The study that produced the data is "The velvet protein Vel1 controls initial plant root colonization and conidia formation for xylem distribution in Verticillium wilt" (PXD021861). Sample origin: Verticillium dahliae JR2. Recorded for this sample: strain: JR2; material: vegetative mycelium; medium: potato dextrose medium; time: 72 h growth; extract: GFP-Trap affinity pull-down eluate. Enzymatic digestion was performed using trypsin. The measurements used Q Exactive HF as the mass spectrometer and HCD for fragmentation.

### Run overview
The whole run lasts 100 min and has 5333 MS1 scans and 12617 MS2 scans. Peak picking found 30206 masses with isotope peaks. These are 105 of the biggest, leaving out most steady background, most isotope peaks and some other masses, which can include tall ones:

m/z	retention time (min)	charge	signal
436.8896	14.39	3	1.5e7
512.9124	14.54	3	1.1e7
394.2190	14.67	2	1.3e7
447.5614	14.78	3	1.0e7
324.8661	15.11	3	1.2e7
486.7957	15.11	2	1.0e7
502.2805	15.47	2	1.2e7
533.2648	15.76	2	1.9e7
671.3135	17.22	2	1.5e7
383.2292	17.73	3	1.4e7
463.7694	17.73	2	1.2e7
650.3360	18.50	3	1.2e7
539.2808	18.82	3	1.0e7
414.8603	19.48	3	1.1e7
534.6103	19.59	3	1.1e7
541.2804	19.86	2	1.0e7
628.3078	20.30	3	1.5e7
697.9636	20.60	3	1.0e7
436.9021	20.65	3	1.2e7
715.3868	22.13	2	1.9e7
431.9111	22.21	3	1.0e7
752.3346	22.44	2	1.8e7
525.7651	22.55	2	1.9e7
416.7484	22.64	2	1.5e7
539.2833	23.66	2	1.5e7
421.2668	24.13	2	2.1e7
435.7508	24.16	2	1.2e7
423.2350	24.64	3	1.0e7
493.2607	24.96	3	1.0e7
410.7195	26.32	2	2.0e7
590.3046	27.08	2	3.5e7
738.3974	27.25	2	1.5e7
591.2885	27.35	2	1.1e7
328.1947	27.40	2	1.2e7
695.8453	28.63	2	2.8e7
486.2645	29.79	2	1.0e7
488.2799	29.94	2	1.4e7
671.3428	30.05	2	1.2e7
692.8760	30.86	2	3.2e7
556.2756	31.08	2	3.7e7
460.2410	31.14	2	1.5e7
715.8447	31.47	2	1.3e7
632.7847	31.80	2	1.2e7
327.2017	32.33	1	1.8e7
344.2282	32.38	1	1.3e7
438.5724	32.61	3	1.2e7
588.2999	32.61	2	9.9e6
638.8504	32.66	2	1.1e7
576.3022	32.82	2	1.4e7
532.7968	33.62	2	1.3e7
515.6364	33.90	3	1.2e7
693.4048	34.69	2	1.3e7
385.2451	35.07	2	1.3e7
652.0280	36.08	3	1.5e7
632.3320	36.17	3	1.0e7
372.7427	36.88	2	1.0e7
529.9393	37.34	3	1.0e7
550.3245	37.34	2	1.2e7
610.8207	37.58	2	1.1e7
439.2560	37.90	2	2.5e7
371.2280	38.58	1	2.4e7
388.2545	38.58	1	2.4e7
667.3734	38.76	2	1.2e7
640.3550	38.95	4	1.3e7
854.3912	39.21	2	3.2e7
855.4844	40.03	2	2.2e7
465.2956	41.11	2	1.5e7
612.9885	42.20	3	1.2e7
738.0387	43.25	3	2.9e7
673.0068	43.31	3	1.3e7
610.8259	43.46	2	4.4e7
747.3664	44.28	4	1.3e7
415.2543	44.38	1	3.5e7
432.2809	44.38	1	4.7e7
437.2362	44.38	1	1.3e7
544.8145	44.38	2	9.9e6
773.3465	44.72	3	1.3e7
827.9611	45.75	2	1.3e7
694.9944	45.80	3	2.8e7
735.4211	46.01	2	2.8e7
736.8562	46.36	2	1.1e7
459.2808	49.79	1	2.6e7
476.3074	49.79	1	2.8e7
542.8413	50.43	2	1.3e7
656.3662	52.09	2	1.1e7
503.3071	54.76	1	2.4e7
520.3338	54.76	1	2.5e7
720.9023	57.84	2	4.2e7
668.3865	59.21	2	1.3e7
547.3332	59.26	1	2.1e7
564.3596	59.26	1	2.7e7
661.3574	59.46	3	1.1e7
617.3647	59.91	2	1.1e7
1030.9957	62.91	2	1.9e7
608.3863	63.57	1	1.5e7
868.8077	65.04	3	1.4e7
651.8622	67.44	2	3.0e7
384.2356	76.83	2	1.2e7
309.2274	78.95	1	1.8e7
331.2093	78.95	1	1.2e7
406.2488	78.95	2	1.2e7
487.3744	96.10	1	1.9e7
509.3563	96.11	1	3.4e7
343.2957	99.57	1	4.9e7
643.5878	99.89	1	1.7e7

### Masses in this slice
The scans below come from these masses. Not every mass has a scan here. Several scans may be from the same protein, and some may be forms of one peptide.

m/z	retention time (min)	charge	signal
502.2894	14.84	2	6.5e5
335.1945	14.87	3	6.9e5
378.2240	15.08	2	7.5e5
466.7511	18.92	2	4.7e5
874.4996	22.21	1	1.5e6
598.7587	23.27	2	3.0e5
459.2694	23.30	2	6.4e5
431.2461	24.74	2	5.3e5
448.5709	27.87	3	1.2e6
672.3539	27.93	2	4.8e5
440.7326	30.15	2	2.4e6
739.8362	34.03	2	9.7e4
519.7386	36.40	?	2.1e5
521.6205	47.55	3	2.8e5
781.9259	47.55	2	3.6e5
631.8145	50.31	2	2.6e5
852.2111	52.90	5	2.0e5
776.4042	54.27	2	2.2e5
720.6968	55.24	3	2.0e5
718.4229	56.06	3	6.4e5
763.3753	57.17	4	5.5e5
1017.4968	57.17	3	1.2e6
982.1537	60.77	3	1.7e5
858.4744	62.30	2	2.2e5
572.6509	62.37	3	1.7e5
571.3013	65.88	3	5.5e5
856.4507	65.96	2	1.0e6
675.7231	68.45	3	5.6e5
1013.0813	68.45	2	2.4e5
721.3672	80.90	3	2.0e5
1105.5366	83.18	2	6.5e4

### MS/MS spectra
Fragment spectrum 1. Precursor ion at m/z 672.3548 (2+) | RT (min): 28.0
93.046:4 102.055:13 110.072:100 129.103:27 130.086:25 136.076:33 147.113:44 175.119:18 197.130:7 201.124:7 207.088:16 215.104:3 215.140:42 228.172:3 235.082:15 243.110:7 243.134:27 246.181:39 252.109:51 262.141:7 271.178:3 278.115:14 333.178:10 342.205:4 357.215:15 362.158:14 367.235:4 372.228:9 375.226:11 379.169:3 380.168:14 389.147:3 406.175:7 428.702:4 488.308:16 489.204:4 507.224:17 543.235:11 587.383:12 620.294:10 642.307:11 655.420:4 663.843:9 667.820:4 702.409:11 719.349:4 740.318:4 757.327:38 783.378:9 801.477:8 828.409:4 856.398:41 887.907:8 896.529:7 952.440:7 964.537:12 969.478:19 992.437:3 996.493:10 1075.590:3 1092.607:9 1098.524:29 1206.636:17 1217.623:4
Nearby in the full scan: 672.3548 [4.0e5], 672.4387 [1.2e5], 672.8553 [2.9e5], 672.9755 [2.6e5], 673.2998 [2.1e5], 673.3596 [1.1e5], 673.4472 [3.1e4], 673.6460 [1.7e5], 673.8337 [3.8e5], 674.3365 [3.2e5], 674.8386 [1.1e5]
Peak labels: 102.055 is imm. E | 110.072 is imm. H | 129.103 is y1-H2O | 130.086 is y1-NH3 | 136.076 is imm. Y | 147.113 is y1 | 215.104 is int(VD) | 215.140 is int(LE-CO) | 228.172 is y2-H2O | 235.082 is b2-NH3 | 243.110 is int(NQ) | 243.134 is int(LE) | 246.181 is y2 | 252.109 is b2 | 342.205 is int(VLE) | 357.215 is y3-H2O | 362.158 is b3-H2O | 375.226 is y3 | 379.169 is b6++ | 380.168 is b3 | 406.175 is int(NQY) | 428.702 is b7++ | 488.308 is y4 | 543.235 is b4 | 587.383 is y5 | 642.307 is b5 | 663.843 is p-NH3++ | 702.409 is y6 | 757.327 is b6 | 801.477 is y7 | 856.398 is b7 | 952.440 is b8-NH3 | 964.537 is y8 | 969.478 is b8 | 1092.607 is y9 | 1098.524 is b9 | 1206.636 is y10
ID: HNQYVDVLEVK [99%]

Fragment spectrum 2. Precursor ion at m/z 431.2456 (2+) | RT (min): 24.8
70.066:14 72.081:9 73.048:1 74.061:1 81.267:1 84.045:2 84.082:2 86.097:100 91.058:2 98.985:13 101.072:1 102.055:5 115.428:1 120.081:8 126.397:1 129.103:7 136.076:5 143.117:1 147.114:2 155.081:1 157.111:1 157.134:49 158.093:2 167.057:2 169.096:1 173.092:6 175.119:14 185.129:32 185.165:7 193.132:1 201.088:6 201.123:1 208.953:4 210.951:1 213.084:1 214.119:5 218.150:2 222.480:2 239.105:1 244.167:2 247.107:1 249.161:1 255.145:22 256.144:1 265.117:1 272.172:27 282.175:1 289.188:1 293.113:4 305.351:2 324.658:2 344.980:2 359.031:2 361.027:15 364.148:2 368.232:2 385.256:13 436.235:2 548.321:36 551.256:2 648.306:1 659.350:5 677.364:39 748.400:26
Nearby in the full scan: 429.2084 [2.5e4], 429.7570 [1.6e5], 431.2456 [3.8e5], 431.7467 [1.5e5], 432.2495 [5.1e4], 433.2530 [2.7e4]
Peak labels: 70.066 is imm. P | 84.045 is imm. E-H2O | 86.097 is imm. L/I | 102.055 is imm. E | 136.076 is imm. Y | 157.134 is a2 | 158.093 is y1-NH3 | 173.092 is int(AE-CO) | 175.119 is y1 | 185.129 is b2 | 201.088 is int(AE) | 255.145 is y2-NH3 | 265.117 is int(EY-CO) | 272.172 is y2 | 293.113 is int(EY) | 364.148 is int(AEY) | 368.232 is y3-NH3 | 385.256 is y3 | 548.321 is y4 | 659.350 is y5-H2O | 677.364 is y5 | 748.400 is y6
ID: LAEYLPR [99%]

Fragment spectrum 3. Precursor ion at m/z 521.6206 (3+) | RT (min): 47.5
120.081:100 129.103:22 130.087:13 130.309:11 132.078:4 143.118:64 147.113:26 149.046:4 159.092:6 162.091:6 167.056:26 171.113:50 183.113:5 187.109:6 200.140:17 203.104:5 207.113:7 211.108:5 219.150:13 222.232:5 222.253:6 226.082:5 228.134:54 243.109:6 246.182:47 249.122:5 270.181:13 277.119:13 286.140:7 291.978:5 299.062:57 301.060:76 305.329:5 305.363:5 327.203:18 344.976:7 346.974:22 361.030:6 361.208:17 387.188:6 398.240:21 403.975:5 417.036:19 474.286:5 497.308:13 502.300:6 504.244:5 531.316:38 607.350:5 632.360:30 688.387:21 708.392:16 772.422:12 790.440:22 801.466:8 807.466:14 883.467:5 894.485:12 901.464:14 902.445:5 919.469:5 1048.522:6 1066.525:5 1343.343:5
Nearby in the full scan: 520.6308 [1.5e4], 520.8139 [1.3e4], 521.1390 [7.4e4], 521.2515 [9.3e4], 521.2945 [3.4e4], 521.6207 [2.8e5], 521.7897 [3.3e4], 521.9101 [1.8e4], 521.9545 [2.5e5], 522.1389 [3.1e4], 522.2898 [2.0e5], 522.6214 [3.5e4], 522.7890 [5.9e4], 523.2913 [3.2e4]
Peak labels: 120.081 is imm. F | 129.103 is y1-H2O | 130.087 is y1-NH3 | 143.118 is a2 | 147.113 is y1 | 171.113 is b2 | 200.140 is int(VQ-CO) | 203.104 is int(TT) | 228.134 is int(VQ) | 246.182 is y2 | 249.122 is int(FE-CO) | 270.181 is b3 | 277.119 is int(FE) | 286.140 is int(GID) | 327.203 is int(VVQ) | 361.208 is y3 | 387.188 is int(TGID) | 398.240 is b4 | 474.286 is y4 | 497.308 is b5 | 504.244 is int(QVFE) | 531.316 is y5 | 632.360 is y6 | 772.422 is y8-H2O | 901.464 is y9-H2O | 902.445 is y9-NH3 | 919.469 is y9 | 1048.522 is y10-H2O
ID: AVVQVFEGTTGIDVK [99%]

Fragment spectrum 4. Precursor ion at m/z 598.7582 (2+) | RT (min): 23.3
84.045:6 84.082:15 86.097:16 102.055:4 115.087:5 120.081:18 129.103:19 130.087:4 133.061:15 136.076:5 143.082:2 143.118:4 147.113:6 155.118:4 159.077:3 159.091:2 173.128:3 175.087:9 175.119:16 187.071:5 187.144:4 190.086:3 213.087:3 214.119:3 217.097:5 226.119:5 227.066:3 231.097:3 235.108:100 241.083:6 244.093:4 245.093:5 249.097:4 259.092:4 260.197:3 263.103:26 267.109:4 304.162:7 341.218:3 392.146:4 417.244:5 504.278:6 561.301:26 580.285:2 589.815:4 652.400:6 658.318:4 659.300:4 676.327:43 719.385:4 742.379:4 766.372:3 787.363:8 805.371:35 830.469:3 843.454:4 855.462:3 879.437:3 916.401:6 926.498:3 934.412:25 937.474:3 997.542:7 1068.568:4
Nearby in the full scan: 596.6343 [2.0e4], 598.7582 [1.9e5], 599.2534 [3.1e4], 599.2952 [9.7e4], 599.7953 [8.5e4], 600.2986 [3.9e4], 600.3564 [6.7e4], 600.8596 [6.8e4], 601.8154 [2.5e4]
Peak labels: 84.045 is imm. E-H2O | 86.097 is imm. L/I | 102.055 is imm. E | 120.081 is imm. F | 175.119 is y1 | 231.097 is int(EE-CO) | 235.108 is a2 | 241.083 is int(EE-H2O) | 245.093 is b2-H2O | 259.092 is int(EE) | 263.103 is b2 | 304.162 is y2 | 392.146 is b3 | 417.244 is y3 | 504.278 is y4 | 561.301 is y5 | 658.318 is y6-H2O | 659.300 is y6-NH3 | 676.327 is y6 | 787.363 is y7-H2O | 805.371 is y7 | 916.401 is y8-H2O | 934.412 is y8
ID: DFEEN(deam)GSLER [99%]

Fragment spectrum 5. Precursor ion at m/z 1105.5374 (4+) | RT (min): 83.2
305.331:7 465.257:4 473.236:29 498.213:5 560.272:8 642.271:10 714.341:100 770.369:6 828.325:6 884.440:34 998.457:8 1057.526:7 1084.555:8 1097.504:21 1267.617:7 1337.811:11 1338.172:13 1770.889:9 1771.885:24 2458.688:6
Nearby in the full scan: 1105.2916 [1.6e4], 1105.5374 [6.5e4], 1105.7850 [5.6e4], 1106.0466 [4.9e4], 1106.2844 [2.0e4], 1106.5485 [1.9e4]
Peak labels: -
ID: no confident match

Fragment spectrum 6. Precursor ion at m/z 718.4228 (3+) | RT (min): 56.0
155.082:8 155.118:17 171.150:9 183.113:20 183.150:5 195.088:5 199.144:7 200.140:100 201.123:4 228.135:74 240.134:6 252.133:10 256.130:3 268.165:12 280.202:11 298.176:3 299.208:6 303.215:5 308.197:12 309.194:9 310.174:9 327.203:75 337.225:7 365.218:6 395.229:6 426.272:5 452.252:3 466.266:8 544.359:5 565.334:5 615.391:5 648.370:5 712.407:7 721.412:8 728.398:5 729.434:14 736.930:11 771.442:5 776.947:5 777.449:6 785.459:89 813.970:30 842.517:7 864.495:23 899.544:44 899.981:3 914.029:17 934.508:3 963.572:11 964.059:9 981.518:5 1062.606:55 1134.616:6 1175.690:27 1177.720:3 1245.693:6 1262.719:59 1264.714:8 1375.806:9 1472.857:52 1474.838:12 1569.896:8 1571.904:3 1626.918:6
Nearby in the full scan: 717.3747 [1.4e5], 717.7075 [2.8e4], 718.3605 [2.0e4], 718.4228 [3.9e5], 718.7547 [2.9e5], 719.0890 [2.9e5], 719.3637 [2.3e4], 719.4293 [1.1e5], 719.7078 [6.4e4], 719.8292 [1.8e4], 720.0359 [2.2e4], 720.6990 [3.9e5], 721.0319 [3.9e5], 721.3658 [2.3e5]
Peak labels: 155.082 is int(GP) | 171.150 is int(VV-CO) | 183.113 is int(VT-H2O) | 199.144 is int(VV) | 200.140 is a2 | 201.123 is int(VT) | 228.135 is b2 | 252.133 is int(GPP) | 256.130 is int(TGP) | 298.176 is int(PIS) | 299.208 is a3 | 303.215 is y2 | 308.197 is y5++ | 309.194 is b3-H2O | 310.174 is b3-NH3 | 327.203 is b3 | 365.218 is y6++ | 395.229 is int(PPIS) | 426.272 is b4 | 544.359 is y4 | 615.391 is y5 | 712.407 is p-H2O+++ | 729.434 is y6 | 736.930 is y13++ | 776.947 is y14-NH3++ | 777.449 is y14-NH3++ isotope | 785.459 is y14++ | 813.970 is y15++ | 842.517 is y7 | 864.495 is y16++ | 899.544 is y8 | 914.029 is y17++ | 963.572 is y18++ | 1062.606 is y9 | 1175.690 is y10 | 1245.693 is y11-NH3 | 1262.719 is y11 | 1375.806 is y12 | 1472.857 is y13 | 1569.896 is y14 | 1626.918 is y15
ID: NLVVTGPPISLYGLNAQLRK [99%]

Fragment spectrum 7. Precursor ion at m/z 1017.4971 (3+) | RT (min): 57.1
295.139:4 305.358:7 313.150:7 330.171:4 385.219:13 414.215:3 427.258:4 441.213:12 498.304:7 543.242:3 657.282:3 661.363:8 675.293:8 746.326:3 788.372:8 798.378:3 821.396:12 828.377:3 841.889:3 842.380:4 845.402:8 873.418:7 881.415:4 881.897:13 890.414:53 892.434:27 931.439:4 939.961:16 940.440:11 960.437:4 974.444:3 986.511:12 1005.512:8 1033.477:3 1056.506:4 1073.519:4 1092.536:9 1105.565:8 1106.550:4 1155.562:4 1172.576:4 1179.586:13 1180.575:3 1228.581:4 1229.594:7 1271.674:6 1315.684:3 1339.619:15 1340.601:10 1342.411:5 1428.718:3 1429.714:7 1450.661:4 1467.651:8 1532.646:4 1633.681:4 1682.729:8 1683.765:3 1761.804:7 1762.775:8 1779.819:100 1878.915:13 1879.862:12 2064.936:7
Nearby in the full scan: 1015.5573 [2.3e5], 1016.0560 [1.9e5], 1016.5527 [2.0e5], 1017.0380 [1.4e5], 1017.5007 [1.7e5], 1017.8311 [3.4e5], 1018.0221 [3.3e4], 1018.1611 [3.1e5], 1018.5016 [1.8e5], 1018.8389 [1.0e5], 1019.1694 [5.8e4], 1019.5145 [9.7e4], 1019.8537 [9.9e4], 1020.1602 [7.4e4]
Peak labels: 295.139 is int(PSQ-H2O) | 313.150 is int(PSQ) | 385.219 is y3 | 414.215 is int(NLW) | 427.258 is b4 | 498.304 is y4 | 661.363 is y5 | 798.378 is y13++ | 821.396 is y6 | 841.889 is y14++ | 873.418 is b9 | 881.415 is y15-H2O++ | 881.897 is y15-NH3++ | 890.414 is y15++ | 892.434 is y7 | 931.439 is y16-NH3++ | 939.961 is y16++ | 986.511 is b10 | 1005.512 is y8 | 1092.536 is y9 | 1155.562 is b11-NH3 | 1172.576 is b11 | 1179.586 is y10 | 1271.674 is b12 | 1339.619 is y11 | 1450.661 is y12-NH3 | 1467.651 is y12 | 1682.729 is y14 | 1761.804 is y15-H2O | 1762.775 is y15-NH3 | 1779.819 is y15 | 1878.915 is y16 | 2064.936 is y17
ID: VVLDTGSSNLWVPSQQC(cam)SSIAC(cam)YLHTK [99%]

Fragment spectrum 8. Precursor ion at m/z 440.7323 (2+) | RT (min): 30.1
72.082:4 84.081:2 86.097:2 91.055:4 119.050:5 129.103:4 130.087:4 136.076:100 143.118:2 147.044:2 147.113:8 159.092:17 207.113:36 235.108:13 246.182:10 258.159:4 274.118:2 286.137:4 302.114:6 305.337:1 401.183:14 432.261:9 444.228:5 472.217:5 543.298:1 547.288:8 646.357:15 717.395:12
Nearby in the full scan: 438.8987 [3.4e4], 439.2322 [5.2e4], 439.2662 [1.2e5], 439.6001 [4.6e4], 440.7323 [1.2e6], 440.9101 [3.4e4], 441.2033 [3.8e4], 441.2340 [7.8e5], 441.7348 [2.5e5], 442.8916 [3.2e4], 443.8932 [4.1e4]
Peak labels: 72.082 is imm. V | 84.081 is imm. K-NH3 | 129.103 is y1-H2O | 130.087 is y1-NH3 | 136.076 is imm. Y | 147.113 is y1 | 159.092 is imm. W | 207.113 is a2 | 235.108 is b2 | 246.182 is y2 | 274.118 is int(DW-CO) | 302.114 is int(DW) | 401.183 is int(VDW) | 432.261 is y3 | 472.217 is int(AVDW) | 547.288 is y4 | 646.357 is y5 | 717.395 is y6
ID: YAVDWVK [99%]

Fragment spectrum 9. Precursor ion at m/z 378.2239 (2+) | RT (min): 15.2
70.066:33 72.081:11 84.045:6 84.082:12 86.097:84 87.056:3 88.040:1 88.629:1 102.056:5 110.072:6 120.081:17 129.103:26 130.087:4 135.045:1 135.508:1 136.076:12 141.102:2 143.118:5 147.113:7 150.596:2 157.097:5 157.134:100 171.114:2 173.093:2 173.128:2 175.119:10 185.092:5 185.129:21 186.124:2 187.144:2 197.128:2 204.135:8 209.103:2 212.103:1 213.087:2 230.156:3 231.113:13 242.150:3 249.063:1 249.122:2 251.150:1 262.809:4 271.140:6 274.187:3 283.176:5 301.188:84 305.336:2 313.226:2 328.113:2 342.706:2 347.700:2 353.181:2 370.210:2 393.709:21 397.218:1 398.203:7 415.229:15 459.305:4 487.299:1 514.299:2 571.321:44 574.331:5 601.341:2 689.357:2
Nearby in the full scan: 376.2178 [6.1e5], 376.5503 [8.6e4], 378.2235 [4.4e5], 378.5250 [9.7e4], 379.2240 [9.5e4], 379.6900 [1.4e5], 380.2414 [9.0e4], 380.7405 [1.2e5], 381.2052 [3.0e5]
Peak labels: 70.066 is imm. P | 72.081 is imm. V | 84.082 is imm. K-NH3 | 86.097 is imm. L/I | 87.056 is imm. N | 129.103 is y1-H2O | 130.087 is y1-NH3 | 143.118 is int(LG-CO) | 147.113 is y1 | 157.097 is int(GV) | 157.134 is a2 | 171.114 is int(LG) | 185.129 is b2 | 186.124 is y2-H2O | 204.135 is y2 | 212.103 is int(NP) | 242.150 is b3 | 271.140 is int(GVN) | 283.176 is y3-H2O | 301.188 is y3 | 342.706 is y7++ | 397.218 is y4-H2O | 398.203 is y4-NH3 | 415.229 is y4 | 514.299 is y5 | 571.321 is y6
ID: ALGVNPGK [99%]

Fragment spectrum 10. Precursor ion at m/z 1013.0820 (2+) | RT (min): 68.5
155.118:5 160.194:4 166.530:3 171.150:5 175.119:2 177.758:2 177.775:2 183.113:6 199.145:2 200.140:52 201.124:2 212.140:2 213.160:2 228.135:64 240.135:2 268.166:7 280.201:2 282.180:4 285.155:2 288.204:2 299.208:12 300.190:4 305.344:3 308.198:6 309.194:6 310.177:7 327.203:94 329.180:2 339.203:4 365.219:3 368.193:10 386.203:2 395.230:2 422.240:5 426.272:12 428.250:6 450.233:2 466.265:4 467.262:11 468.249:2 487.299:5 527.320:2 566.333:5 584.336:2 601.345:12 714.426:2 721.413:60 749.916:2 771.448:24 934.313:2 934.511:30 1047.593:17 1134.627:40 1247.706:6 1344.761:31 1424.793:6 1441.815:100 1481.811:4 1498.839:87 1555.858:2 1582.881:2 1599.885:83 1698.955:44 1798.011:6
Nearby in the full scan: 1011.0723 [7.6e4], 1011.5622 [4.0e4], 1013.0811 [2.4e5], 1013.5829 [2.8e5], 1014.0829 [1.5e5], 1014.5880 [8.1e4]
Against scan 6, this peptide measures about 128.10 Da lighter. The peaks in common include that scan's b2, b3 and b4. Shifted by that mass: scan 6's y2 to 175.119 (y1 here), y5 to 487.299 (y4 here), y6 to 601.345 (y5 here), y7 to 714.426 (y6 here), y8 to 771.448 (y7 here).
Peak labels: 171.150 is int(VV-CO) | 175.119 is y1 | 183.113 is int(VT-H2O) | 199.145 is int(VV) | 200.140 is a2 | 201.124 is int(VT) | 213.160 is int(LV) | 228.135 is b2 | 282.180 is int(VVT-H2O) | 285.155 is int(GLN) | 288.204 is y2 | 299.208 is a3 | 300.190 is int(VVT) | 308.198 is int(PPI) | 309.194 is b3-H2O | 310.177 is b3-NH3 | 327.203 is b3 | 365.219 is int(GPPI) | 395.230 is int(PPIS) | 426.272 is b4 | 487.299 is y4 | 527.320 is b5 | 566.333 is b6-H2O | 584.336 is b6 | 601.345 is y5 | 714.426 is y6 | 721.413 is y13++ | 749.916 is y14++ | 771.448 is y7 | 934.511 is y8 | 1047.593 is y9 | 1134.627 is y10 | 1247.706 is y11 | 1344.761 is y12 | 1441.815 is y13 | 1481.811 is y14-NH3 | 1498.839 is y14 | 1599.885 is y15 | 1698.955 is y16 | 1798.011 is y17
ID: NLVVTGPPISLYGLNAQLR [99%]

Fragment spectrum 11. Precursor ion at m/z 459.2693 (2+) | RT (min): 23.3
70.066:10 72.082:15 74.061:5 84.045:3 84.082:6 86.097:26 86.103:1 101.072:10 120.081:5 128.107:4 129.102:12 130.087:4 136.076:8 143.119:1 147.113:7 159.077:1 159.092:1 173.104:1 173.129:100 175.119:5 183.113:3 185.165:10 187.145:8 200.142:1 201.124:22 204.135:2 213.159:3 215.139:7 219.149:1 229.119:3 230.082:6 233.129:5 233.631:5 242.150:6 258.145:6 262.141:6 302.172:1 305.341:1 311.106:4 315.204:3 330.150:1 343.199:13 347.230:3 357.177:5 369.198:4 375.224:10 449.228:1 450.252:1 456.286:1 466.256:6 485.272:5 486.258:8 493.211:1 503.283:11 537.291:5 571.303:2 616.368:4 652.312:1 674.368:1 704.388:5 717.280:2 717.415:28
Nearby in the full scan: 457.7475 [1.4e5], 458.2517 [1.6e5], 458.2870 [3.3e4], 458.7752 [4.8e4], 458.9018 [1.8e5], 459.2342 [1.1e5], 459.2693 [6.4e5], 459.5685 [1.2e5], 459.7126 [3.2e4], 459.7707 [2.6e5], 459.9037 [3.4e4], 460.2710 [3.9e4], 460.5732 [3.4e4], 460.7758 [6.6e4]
Peak labels: 72.082 is imm. V | 74.061 is a1 | 84.045 is imm. Q-NH3 | 84.082 is imm. K-NH3 | 86.097 is imm. L/I | 101.072 is imm. Q | 129.102 is y1-H2O | 130.087 is y1-NH3 | 147.113 is y1 | 173.129 is a2 | 183.113 is b2-H2O | 187.145 is int(TI-CO) | 201.124 is b2 | 215.139 is int(TI) | 229.119 is int(LD) | 242.150 is int(IQ) | 262.141 is y2 | 302.172 is b3 | 343.199 is int(TIQ) | 357.177 is int(QLD) | 375.224 is y3 | 456.286 is int(TIQL) | 485.272 is y4-H2O | 486.258 is y4-NH3 | 503.283 is y4 | 616.368 is y5 | 717.415 is y6
ID: TVTIQLDK [99%]

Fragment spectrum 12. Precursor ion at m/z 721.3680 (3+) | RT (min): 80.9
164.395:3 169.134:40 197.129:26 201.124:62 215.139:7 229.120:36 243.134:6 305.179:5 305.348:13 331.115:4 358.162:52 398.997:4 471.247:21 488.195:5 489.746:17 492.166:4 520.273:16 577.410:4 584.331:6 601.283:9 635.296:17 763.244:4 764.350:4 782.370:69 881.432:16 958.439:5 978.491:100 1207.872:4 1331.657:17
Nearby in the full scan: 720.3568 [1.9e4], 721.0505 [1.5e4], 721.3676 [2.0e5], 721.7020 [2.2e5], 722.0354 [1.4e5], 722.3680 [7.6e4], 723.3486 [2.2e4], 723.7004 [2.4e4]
Peak labels: 169.134 is int(PV-CO) | 197.129 is int(PV) | 201.124 is a2 | 215.139 is int(IE-CO) | 229.120 is b2 | 243.134 is int(IE) | 305.179 is y3 | 358.162 is b3 | 471.247 is b4 | 489.746 is y9++ | 520.273 is y5 | 584.331 is b5 | 635.296 is y6 | 764.350 is y7-H2O | 782.370 is y7 | 881.432 is y8 | 978.491 is y9
ID: DIEILSDDLGIPVFDTNTGK [99%]

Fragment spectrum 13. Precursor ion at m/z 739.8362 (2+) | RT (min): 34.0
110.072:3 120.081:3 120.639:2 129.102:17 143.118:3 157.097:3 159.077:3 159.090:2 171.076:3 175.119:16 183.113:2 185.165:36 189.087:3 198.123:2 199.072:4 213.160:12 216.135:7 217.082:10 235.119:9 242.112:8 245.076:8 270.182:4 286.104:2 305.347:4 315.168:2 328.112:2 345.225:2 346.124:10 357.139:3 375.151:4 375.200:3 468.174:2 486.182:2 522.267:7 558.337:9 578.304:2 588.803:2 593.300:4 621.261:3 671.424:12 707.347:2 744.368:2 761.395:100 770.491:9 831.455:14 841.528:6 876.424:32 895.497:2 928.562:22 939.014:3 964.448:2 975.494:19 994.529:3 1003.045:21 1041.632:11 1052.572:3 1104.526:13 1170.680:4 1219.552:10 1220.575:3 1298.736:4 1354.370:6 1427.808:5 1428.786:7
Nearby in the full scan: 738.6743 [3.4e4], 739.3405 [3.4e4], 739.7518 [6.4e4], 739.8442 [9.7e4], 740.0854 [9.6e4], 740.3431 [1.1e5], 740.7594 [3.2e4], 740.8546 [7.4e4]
Peak labels: 120.081 is imm. F | 159.077 is b2 | 171.076 is int(ST-H2O) | 175.119 is y1 | 189.087 is int(ST) | 199.072 is int(TD-H2O) | 217.082 is int(TD) | 242.112 is b3-H2O | 245.076 is int(DE) | 328.112 is int(TDE-H2O) | 346.124 is int(TDE) | 357.139 is b4-H2O | 375.151 is b4 | 375.200 is y3 | 486.182 is b5-H2O | 522.267 is y4 | 593.300 is y5 | 744.368 is y7-NH3 | 761.395 is y7 | 876.424 is y8 | 975.494 is y9 | 1104.526 is y10 | 1219.552 is y11
ID: ASTDEVDPAAFAER [90%]

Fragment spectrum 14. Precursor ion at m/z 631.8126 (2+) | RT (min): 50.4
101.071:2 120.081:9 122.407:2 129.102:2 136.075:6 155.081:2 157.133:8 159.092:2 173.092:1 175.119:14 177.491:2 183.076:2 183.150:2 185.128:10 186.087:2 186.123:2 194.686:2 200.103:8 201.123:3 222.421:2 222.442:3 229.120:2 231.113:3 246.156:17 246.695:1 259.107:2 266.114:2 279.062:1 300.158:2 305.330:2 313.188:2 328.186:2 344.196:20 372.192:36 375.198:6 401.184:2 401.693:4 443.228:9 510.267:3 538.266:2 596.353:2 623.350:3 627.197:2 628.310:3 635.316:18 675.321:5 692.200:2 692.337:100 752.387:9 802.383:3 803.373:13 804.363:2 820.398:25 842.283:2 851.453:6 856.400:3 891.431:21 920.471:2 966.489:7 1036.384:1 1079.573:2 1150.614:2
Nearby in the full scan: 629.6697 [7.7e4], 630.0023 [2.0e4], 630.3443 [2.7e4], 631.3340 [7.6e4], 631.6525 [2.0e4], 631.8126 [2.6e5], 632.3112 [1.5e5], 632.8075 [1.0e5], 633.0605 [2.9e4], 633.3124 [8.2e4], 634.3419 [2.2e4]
Peak labels: 101.071 is imm. Q | 120.081 is imm. F | 136.075 is imm. Y | 155.081 is int(GP) | 157.133 is int(IA-CO) | 175.119 is y1 | 185.128 is int(IA) | 186.087 is int(QG) | 200.103 is int(AQ) | 231.113 is a2 | 246.156 is y2 | 259.107 is b2 | 313.188 is int(IAQ) | 344.196 is a3 | 372.192 is b3 | 375.198 is y3 | 401.693 is y7-H2O++ | 443.228 is b4 | 538.266 is y4 | 628.310 is b6 | 635.316 is y5 | 692.337 is y6 | 802.383 is y7-H2O | 803.373 is y7-NH3 | 820.398 is y7 | 891.431 is y8
ID: (pyro)-QFIAQGPYEAR [99%]

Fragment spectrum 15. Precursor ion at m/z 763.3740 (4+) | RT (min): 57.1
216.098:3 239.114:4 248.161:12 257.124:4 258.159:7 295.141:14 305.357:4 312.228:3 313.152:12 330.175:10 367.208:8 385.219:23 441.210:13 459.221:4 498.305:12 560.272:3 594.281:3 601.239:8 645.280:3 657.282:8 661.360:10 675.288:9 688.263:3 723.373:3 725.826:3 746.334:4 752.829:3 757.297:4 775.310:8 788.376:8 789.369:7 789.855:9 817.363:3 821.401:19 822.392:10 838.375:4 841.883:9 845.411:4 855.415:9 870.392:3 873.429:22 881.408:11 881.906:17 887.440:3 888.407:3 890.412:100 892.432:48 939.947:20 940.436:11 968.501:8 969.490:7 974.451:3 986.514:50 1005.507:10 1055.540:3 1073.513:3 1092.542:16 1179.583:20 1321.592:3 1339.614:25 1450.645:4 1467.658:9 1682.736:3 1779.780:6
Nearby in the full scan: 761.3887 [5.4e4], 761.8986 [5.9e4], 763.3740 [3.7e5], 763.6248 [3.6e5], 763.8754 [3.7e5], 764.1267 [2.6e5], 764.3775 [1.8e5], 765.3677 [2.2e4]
Same neutral mass as scan 7, at another charge and at about the same time. The peaks in common include that scan's y9, y10, y11, y12, y14, y14++, y15++ and y16++.
Peak labels: 216.098 is int(SQ) | 239.114 is int(HT) | 248.161 is y2 | 257.124 is int(QQ) | 295.141 is int(PSQ-H2O) | 312.228 is b3 | 313.152 is int(PSQ) | 367.208 is y3-H2O | 385.219 is y3 | 441.210 is int(PSQQ) | 498.305 is y4 | 601.239 is int(PSQQC(cam)) | 661.360 is y5 | 725.826 is y12-NH3++ | 789.369 is y13-H2O++ | 789.855 is y13-NH3++ | 821.401 is y6 | 841.883 is y14++ | 855.415 is b9-H2O | 873.429 is b9 | 881.408 is y15-H2O++ | 881.906 is y15-NH3++ | 890.412 is y15++ | 892.432 is y7 | 939.947 is y16++ | 968.501 is b10-H2O | 969.490 is b10-NH3 | 986.514 is b10 | 1005.507 is y8 | 1092.542 is y9 | 1179.583 is y10 | 1321.592 is y11-H2O | 1339.614 is y11 | 1450.645 is y12-NH3 | 1467.658 is y12 | 1682.736 is y14 | 1779.780 is y15
ID: VVLDTGSSNLWVPSQQC(cam)SSIAC(cam)YLHTK [99%]

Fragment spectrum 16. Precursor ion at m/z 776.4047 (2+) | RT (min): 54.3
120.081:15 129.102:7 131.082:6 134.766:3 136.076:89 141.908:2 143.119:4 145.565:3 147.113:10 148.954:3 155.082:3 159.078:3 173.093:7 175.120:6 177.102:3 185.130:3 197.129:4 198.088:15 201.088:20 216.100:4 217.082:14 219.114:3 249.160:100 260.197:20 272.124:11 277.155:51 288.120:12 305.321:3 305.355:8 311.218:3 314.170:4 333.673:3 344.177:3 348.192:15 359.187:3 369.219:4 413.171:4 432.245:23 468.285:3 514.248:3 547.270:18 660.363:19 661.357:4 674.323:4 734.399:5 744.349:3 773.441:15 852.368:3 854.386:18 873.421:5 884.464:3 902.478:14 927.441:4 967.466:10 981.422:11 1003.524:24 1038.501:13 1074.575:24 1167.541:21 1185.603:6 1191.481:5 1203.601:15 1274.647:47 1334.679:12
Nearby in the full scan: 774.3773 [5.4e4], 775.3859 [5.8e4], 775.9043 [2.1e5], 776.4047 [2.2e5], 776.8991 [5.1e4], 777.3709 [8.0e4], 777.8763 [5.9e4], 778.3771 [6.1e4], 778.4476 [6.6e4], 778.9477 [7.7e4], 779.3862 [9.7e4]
Peak labels: 129.102 is y1-H2O | 136.076 is imm. Y | 147.113 is y1 | 155.082 is int(AT-H2O) | 173.093 is int(AT) | 185.130 is int(LA) | 201.088 is int(AE) | 249.160 is a2 | 260.197 is y2 | 272.124 is int(AEA) | 277.155 is b2 | 314.170 is int(LAE) | 348.192 is b3 | 432.245 is y4 | 547.270 is y5 | 660.363 is y6 | 773.441 is y7 | 884.464 is y8-H2O | 902.478 is y8 | 1003.524 is y9 | 1074.575 is y10 | 1185.603 is y11-H2O | 1203.601 is y11 | 1274.647 is y12
ID: YLAEATELIDGDLK at M+1 [99%]

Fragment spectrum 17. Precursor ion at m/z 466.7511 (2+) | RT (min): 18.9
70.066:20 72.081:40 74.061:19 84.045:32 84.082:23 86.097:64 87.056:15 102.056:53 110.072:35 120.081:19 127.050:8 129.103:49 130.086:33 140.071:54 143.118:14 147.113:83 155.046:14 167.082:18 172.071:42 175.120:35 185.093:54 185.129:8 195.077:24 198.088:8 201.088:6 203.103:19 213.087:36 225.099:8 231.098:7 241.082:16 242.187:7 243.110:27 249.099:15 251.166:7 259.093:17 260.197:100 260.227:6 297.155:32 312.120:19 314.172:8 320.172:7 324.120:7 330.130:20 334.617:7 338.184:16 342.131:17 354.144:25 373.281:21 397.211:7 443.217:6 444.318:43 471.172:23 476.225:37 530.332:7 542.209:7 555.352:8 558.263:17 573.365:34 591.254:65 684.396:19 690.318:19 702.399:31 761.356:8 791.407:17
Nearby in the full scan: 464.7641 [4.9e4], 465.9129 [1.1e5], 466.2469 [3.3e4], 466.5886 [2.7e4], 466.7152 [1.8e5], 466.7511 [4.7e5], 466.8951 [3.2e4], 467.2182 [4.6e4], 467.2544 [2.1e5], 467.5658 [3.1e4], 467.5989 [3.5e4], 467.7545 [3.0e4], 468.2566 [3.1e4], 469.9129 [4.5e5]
Peak labels: 74.061 is imm. T | 84.045 is imm. E-H2O | 84.082 is imm. K-NH3 | 86.097 is imm. L/I | 102.056 is a1 | 129.103 is y1-H2O | 130.086 is y1-NH3 | 147.113 is y1 | 203.103 is a2 | 213.087 is b2-H2O | 231.098 is b2 | 242.187 is y2-H2O | 260.197 is y2 | 312.120 is int(EEA-H2O) | 314.172 is int(EAI) | 330.130 is int(EEA) | 342.131 is b3-H2O | 373.281 is y3 | 443.217 is int(EEAI) | 444.318 is y4 | 471.172 is b4-H2O | 542.209 is b5-H2O | 555.352 is y5-H2O | 573.365 is y5 | 684.396 is y6-H2O | 702.399 is y6
ID: ETEEAILK [99%]
Probable co-eluting peptide: GNAVDWDR, charge 2, m/z 466.72; its peaks: 172.071 is b2 | 175.120 is y1 | 243.110 is b3 | 476.225 is y3 | 591.254 is y4 | 690.318 is y5 | 761.356 is y6

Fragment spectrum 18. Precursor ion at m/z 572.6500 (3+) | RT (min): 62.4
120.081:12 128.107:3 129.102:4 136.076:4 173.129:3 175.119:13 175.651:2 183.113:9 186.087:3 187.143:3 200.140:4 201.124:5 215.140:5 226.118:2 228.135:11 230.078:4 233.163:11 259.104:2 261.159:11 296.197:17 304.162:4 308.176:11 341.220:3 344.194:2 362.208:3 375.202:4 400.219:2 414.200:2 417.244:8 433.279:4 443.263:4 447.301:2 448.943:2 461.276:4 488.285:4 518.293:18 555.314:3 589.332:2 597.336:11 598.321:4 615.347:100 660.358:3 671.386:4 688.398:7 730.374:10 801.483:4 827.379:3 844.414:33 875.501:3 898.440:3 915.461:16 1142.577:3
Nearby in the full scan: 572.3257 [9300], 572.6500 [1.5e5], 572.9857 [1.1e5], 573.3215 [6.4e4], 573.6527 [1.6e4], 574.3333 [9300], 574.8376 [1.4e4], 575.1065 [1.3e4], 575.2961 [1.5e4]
Peak labels: 120.081 is imm. F | 173.129 is a2 | 175.119 is y1 | 183.113 is b2-H2O | 186.087 is int(AN) | 187.143 is int(TL-CO) | 200.140 is int(LN-CO) | 201.124 is b2 | 215.140 is int(TL) | 228.135 is int(LN) | 230.078 is int(ND) | 233.163 is int(LF-CO) | 261.159 is int(LF) | 296.197 is b3-H2O | 304.162 is y2 | 308.176 is y5++ | 341.220 is int(LNL) | 362.208 is int(TLF) | 375.202 is int(FLN) | 400.219 is y3-NH3 | 414.200 is y7-NH3++ | 417.244 is y3 | 433.279 is a4 | 443.263 is b4-H2O | 461.276 is b4 | 488.285 is int(LFLN) | 518.293 is y4 | 597.336 is y5-H2O | 598.321 is y5-NH3 | 615.347 is y5 | 671.386 is b6-NH3 | 688.398 is b6 | 730.374 is y6 | 801.483 is b7 | 827.379 is y7-NH3 | 844.414 is y7 | 915.461 is y8 | 1142.577 is y10
ID: VTLFLNLANDPTIER [99%]

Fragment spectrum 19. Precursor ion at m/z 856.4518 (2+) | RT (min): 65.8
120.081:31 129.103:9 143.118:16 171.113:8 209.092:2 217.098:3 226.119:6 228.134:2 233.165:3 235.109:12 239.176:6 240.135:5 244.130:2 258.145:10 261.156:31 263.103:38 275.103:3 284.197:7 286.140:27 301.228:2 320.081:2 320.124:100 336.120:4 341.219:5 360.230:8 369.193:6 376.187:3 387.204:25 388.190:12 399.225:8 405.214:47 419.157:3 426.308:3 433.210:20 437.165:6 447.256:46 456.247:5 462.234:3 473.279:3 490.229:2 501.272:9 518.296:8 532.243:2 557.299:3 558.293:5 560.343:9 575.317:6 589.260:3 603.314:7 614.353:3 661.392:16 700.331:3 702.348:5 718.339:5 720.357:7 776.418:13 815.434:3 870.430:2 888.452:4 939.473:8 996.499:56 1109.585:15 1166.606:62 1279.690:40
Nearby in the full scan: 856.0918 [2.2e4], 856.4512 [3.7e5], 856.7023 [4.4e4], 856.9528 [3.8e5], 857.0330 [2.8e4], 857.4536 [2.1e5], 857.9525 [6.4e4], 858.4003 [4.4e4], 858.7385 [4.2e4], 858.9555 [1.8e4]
Peak labels: 120.081 is imm. F | 129.103 is y1-H2O | 143.118 is int(GI-CO) | 171.113 is int(GI) | 228.134 is int(GLG) | 235.109 is a2 | 244.130 is y2-NH3 | 261.156 is y2 | 263.103 is b2 | 284.197 is int(GIL) | 286.140 is int(DGI) | 320.124 is b3 | 336.120 is int(GYD) | 341.219 is int(GILG) | 399.225 is int(DGIL) | 405.214 is a4 | 433.210 is b4 | 437.165 is int(GYDT) | 447.256 is y4 | 560.343 is y5 | 575.317 is a6 | 603.314 is b6 | 661.392 is y6 | 776.418 is y7 | 939.473 is y8 | 996.499 is y9 | 1109.585 is y10 | 1166.606 is y11 | 1279.690 is y12
ID: FDGILGLGYDTISVNK [99%]

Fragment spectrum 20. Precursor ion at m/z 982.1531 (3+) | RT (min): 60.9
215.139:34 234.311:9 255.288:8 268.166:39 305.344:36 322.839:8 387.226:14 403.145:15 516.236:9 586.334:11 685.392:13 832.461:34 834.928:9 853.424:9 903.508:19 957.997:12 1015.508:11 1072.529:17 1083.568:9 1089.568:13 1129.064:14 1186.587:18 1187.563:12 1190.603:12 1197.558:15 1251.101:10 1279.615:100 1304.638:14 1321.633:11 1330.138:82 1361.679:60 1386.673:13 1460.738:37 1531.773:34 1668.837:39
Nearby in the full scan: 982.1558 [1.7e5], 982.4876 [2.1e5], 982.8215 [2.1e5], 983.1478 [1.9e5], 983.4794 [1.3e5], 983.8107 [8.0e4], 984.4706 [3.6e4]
Peak labels: 215.139 is int(TI) | 268.166 is b3-H2O | 387.226 is b4 | 403.145 is int(TGED) | 586.334 is y5 | 685.392 is y6 | 832.461 is y7 | 834.928 is y16++ | 903.508 is y8 | 957.997 is y18++ | 1015.508 is y19++ | 1072.529 is y20++ | 1089.568 is y10 | 1129.064 is y21++ | 1186.587 is y22++ | 1190.603 is y11 | 1251.101 is y23++ | 1279.615 is y24++ | 1304.638 is y12 | 1321.633 is y25-NH3++ | 1330.138 is y25++ | 1361.679 is y13 | 1386.673 is y26++ | 1460.738 is y14 | 1531.773 is y15 | 1668.837 is y16
ID: ATITGEDINDFVHAVGNTGEAFVERPGK [99%]

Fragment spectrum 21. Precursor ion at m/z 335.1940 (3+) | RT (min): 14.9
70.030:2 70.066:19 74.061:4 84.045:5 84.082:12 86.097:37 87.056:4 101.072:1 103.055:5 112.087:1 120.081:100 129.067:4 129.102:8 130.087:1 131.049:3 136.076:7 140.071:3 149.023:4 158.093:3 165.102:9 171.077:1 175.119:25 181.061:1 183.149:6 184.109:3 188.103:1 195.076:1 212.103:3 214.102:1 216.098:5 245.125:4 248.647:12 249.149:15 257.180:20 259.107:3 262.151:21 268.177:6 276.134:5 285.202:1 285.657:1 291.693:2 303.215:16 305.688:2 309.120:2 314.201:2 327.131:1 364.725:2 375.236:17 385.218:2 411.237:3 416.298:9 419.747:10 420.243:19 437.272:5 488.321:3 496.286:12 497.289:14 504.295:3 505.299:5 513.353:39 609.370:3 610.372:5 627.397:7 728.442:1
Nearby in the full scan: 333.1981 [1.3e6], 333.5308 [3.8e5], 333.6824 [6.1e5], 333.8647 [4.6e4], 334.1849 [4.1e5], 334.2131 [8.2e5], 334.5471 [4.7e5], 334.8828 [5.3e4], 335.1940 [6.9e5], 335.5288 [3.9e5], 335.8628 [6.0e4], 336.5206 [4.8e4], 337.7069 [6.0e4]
Peak labels: 70.066 is imm. P | 74.061 is imm. T | 84.045 is imm. Q-NH3 | 84.082 is imm. K-NH3 | 86.097 is imm. L/I | 87.056 is imm. N | 101.072 is imm. Q | 112.087 is imm. R-NH3 | 120.081 is imm. F | 158.093 is y1-NH3 | 175.119 is y1 | 184.109 is int(NP-CO) | 188.103 is int(TN-CO) | 212.103 is int(NP) | 216.098 is int(TN) | 257.180 is y4++ | 259.107 is b2-NH3 | 276.134 is b2 | 285.202 is y2-H2O | 303.215 is y2 | 305.688 is y5-NH3++ | 314.201 is y5++ | 364.725 is y6++ | 416.298 is y3 | 419.747 is y7-H2O++ | 420.243 is y7-NH3++ | 513.353 is y4 | 610.372 is y5-NH3 | 627.397 is y5 | 728.442 is y6
ID: FQTNPIKR [99%]

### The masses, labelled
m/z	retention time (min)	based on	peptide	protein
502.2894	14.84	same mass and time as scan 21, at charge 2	FQTNPIKR	Fatty acid synthase subunit beta (A0A444S966)
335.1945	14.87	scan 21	FQTNPIKR	Fatty acid synthase subunit beta (A0A444S966)
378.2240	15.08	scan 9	ALGVNPGK	Fatty acid synthase subunit beta (A0A444S966)
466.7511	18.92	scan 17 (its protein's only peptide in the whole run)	ETEEAILK	AB hydrolase-1 domain-containing protein (A0AA45AHP5) (rests on one peptide)
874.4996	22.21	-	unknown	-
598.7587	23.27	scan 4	DFEEN(deam)GSLER	Vacuolar proton pump subunit B (A0A2J8ER40)
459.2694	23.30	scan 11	TVTIQLDK	Nuclear movement protein nudC (A0A2J8EES7)
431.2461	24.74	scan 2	LAEYLPR	Glucose-methanol-choline oxidoreductase N-terminal domain-containing protein (A0A2J8FBV7)
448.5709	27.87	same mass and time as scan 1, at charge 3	HNQYVDVLEVK	Fatty acid synthase subunit beta (A0A444S966)
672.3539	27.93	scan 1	HNQYVDVLEVK	Fatty acid synthase subunit beta (A0A444S966)
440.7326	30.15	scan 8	YAVDWVK	Fatty acid synthase subunit beta (A0A444S966)
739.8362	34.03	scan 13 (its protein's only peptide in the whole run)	ASTDEVDPAAFAER	Aminotransferase class V domain-containing protein (A0A2J8DU32) (rests on one peptide)
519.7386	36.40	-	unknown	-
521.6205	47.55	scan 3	AVVQVFEGTTGIDVK	Vacuolar proton pump subunit B (A0A2J8ER40)
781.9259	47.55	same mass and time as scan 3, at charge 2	AVVQVFEGTTGIDVK	Vacuolar proton pump subunit B (A0A2J8ER40)
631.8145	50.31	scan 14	(pyro)-QFIAQGPYEAR	Vacuolar proton pump subunit B (A0A2J8ER40)
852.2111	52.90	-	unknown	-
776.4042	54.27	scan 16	YLAEATELIDGDLK at M+1	Fatty acid synthase subunit beta (A0A444S966)
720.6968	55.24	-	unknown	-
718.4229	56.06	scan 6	NLVVTGPPISLYGLNAQLRK	Fatty acid synthase subunit beta (A0A444S966)
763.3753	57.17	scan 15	VVLDTGSSNLWVPSQQC(cam)SSIAC(cam)YLHTK	Peptidase A1 domain-containing protein (A0A2J8CLK8)
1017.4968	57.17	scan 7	VVLDTGSSNLWVPSQQC(cam)SSIAC(cam)YLHTK	Peptidase A1 domain-containing protein (A0A2J8CLK8)
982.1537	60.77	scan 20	ATITGEDINDFVHAVGNTGEAFVERPGK	Fatty acid synthase subunit beta (A0A444S966)
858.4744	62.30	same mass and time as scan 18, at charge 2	VTLFLNLANDPTIER	Vacuolar proton pump subunit B (A0A2J8ER40)
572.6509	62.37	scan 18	VTLFLNLANDPTIER	Vacuolar proton pump subunit B (A0A2J8ER40)
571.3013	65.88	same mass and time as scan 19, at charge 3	FDGILGLGYDTISVNK	Peptidase A1 domain-containing protein (A0A2J8CLK8)
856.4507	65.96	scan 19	FDGILGLGYDTISVNK	Peptidase A1 domain-containing protein (A0A2J8CLK8)
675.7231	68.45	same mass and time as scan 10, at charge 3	NLVVTGPPISLYGLNAQLR	Fatty acid synthase subunit beta (A0A444S966)
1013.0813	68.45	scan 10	NLVVTGPPISLYGLNAQLR	Fatty acid synthase subunit beta (A0A444S966)
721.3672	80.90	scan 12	DIEILSDDLGIPVFDTNTGK	Fatty acid synthase subunit beta (A0A444S966)
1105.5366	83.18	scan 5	unknown	-

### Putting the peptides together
- Scans 1, 6, 8, 9, 10, 12, 16, 20 and 21: 9 peptides of Fatty acid synthase subunit beta (VDGE_00631, A0A444S966). These scans cover residues 319-326, 440-459, 495-528, 621-627, 1240-1247, 1278-1288 and 1367-1394 of its 2153 residues.
- Scans 3, 4, 14 and 18: 4 peptides of Vacuolar proton pump subunit B (BJF96_g7959, A0A2J8ER40). These scans cover residues 65-79, 222-246 and 436-446 of its 506 residues.
- Scans 7, 15 and 19: 2 peptides of Peptidase A1 domain-containing protein (BJF96_g4159, A0A2J8CLK8). These scans cover residues 99-125 and 187-202 of its 398 residues.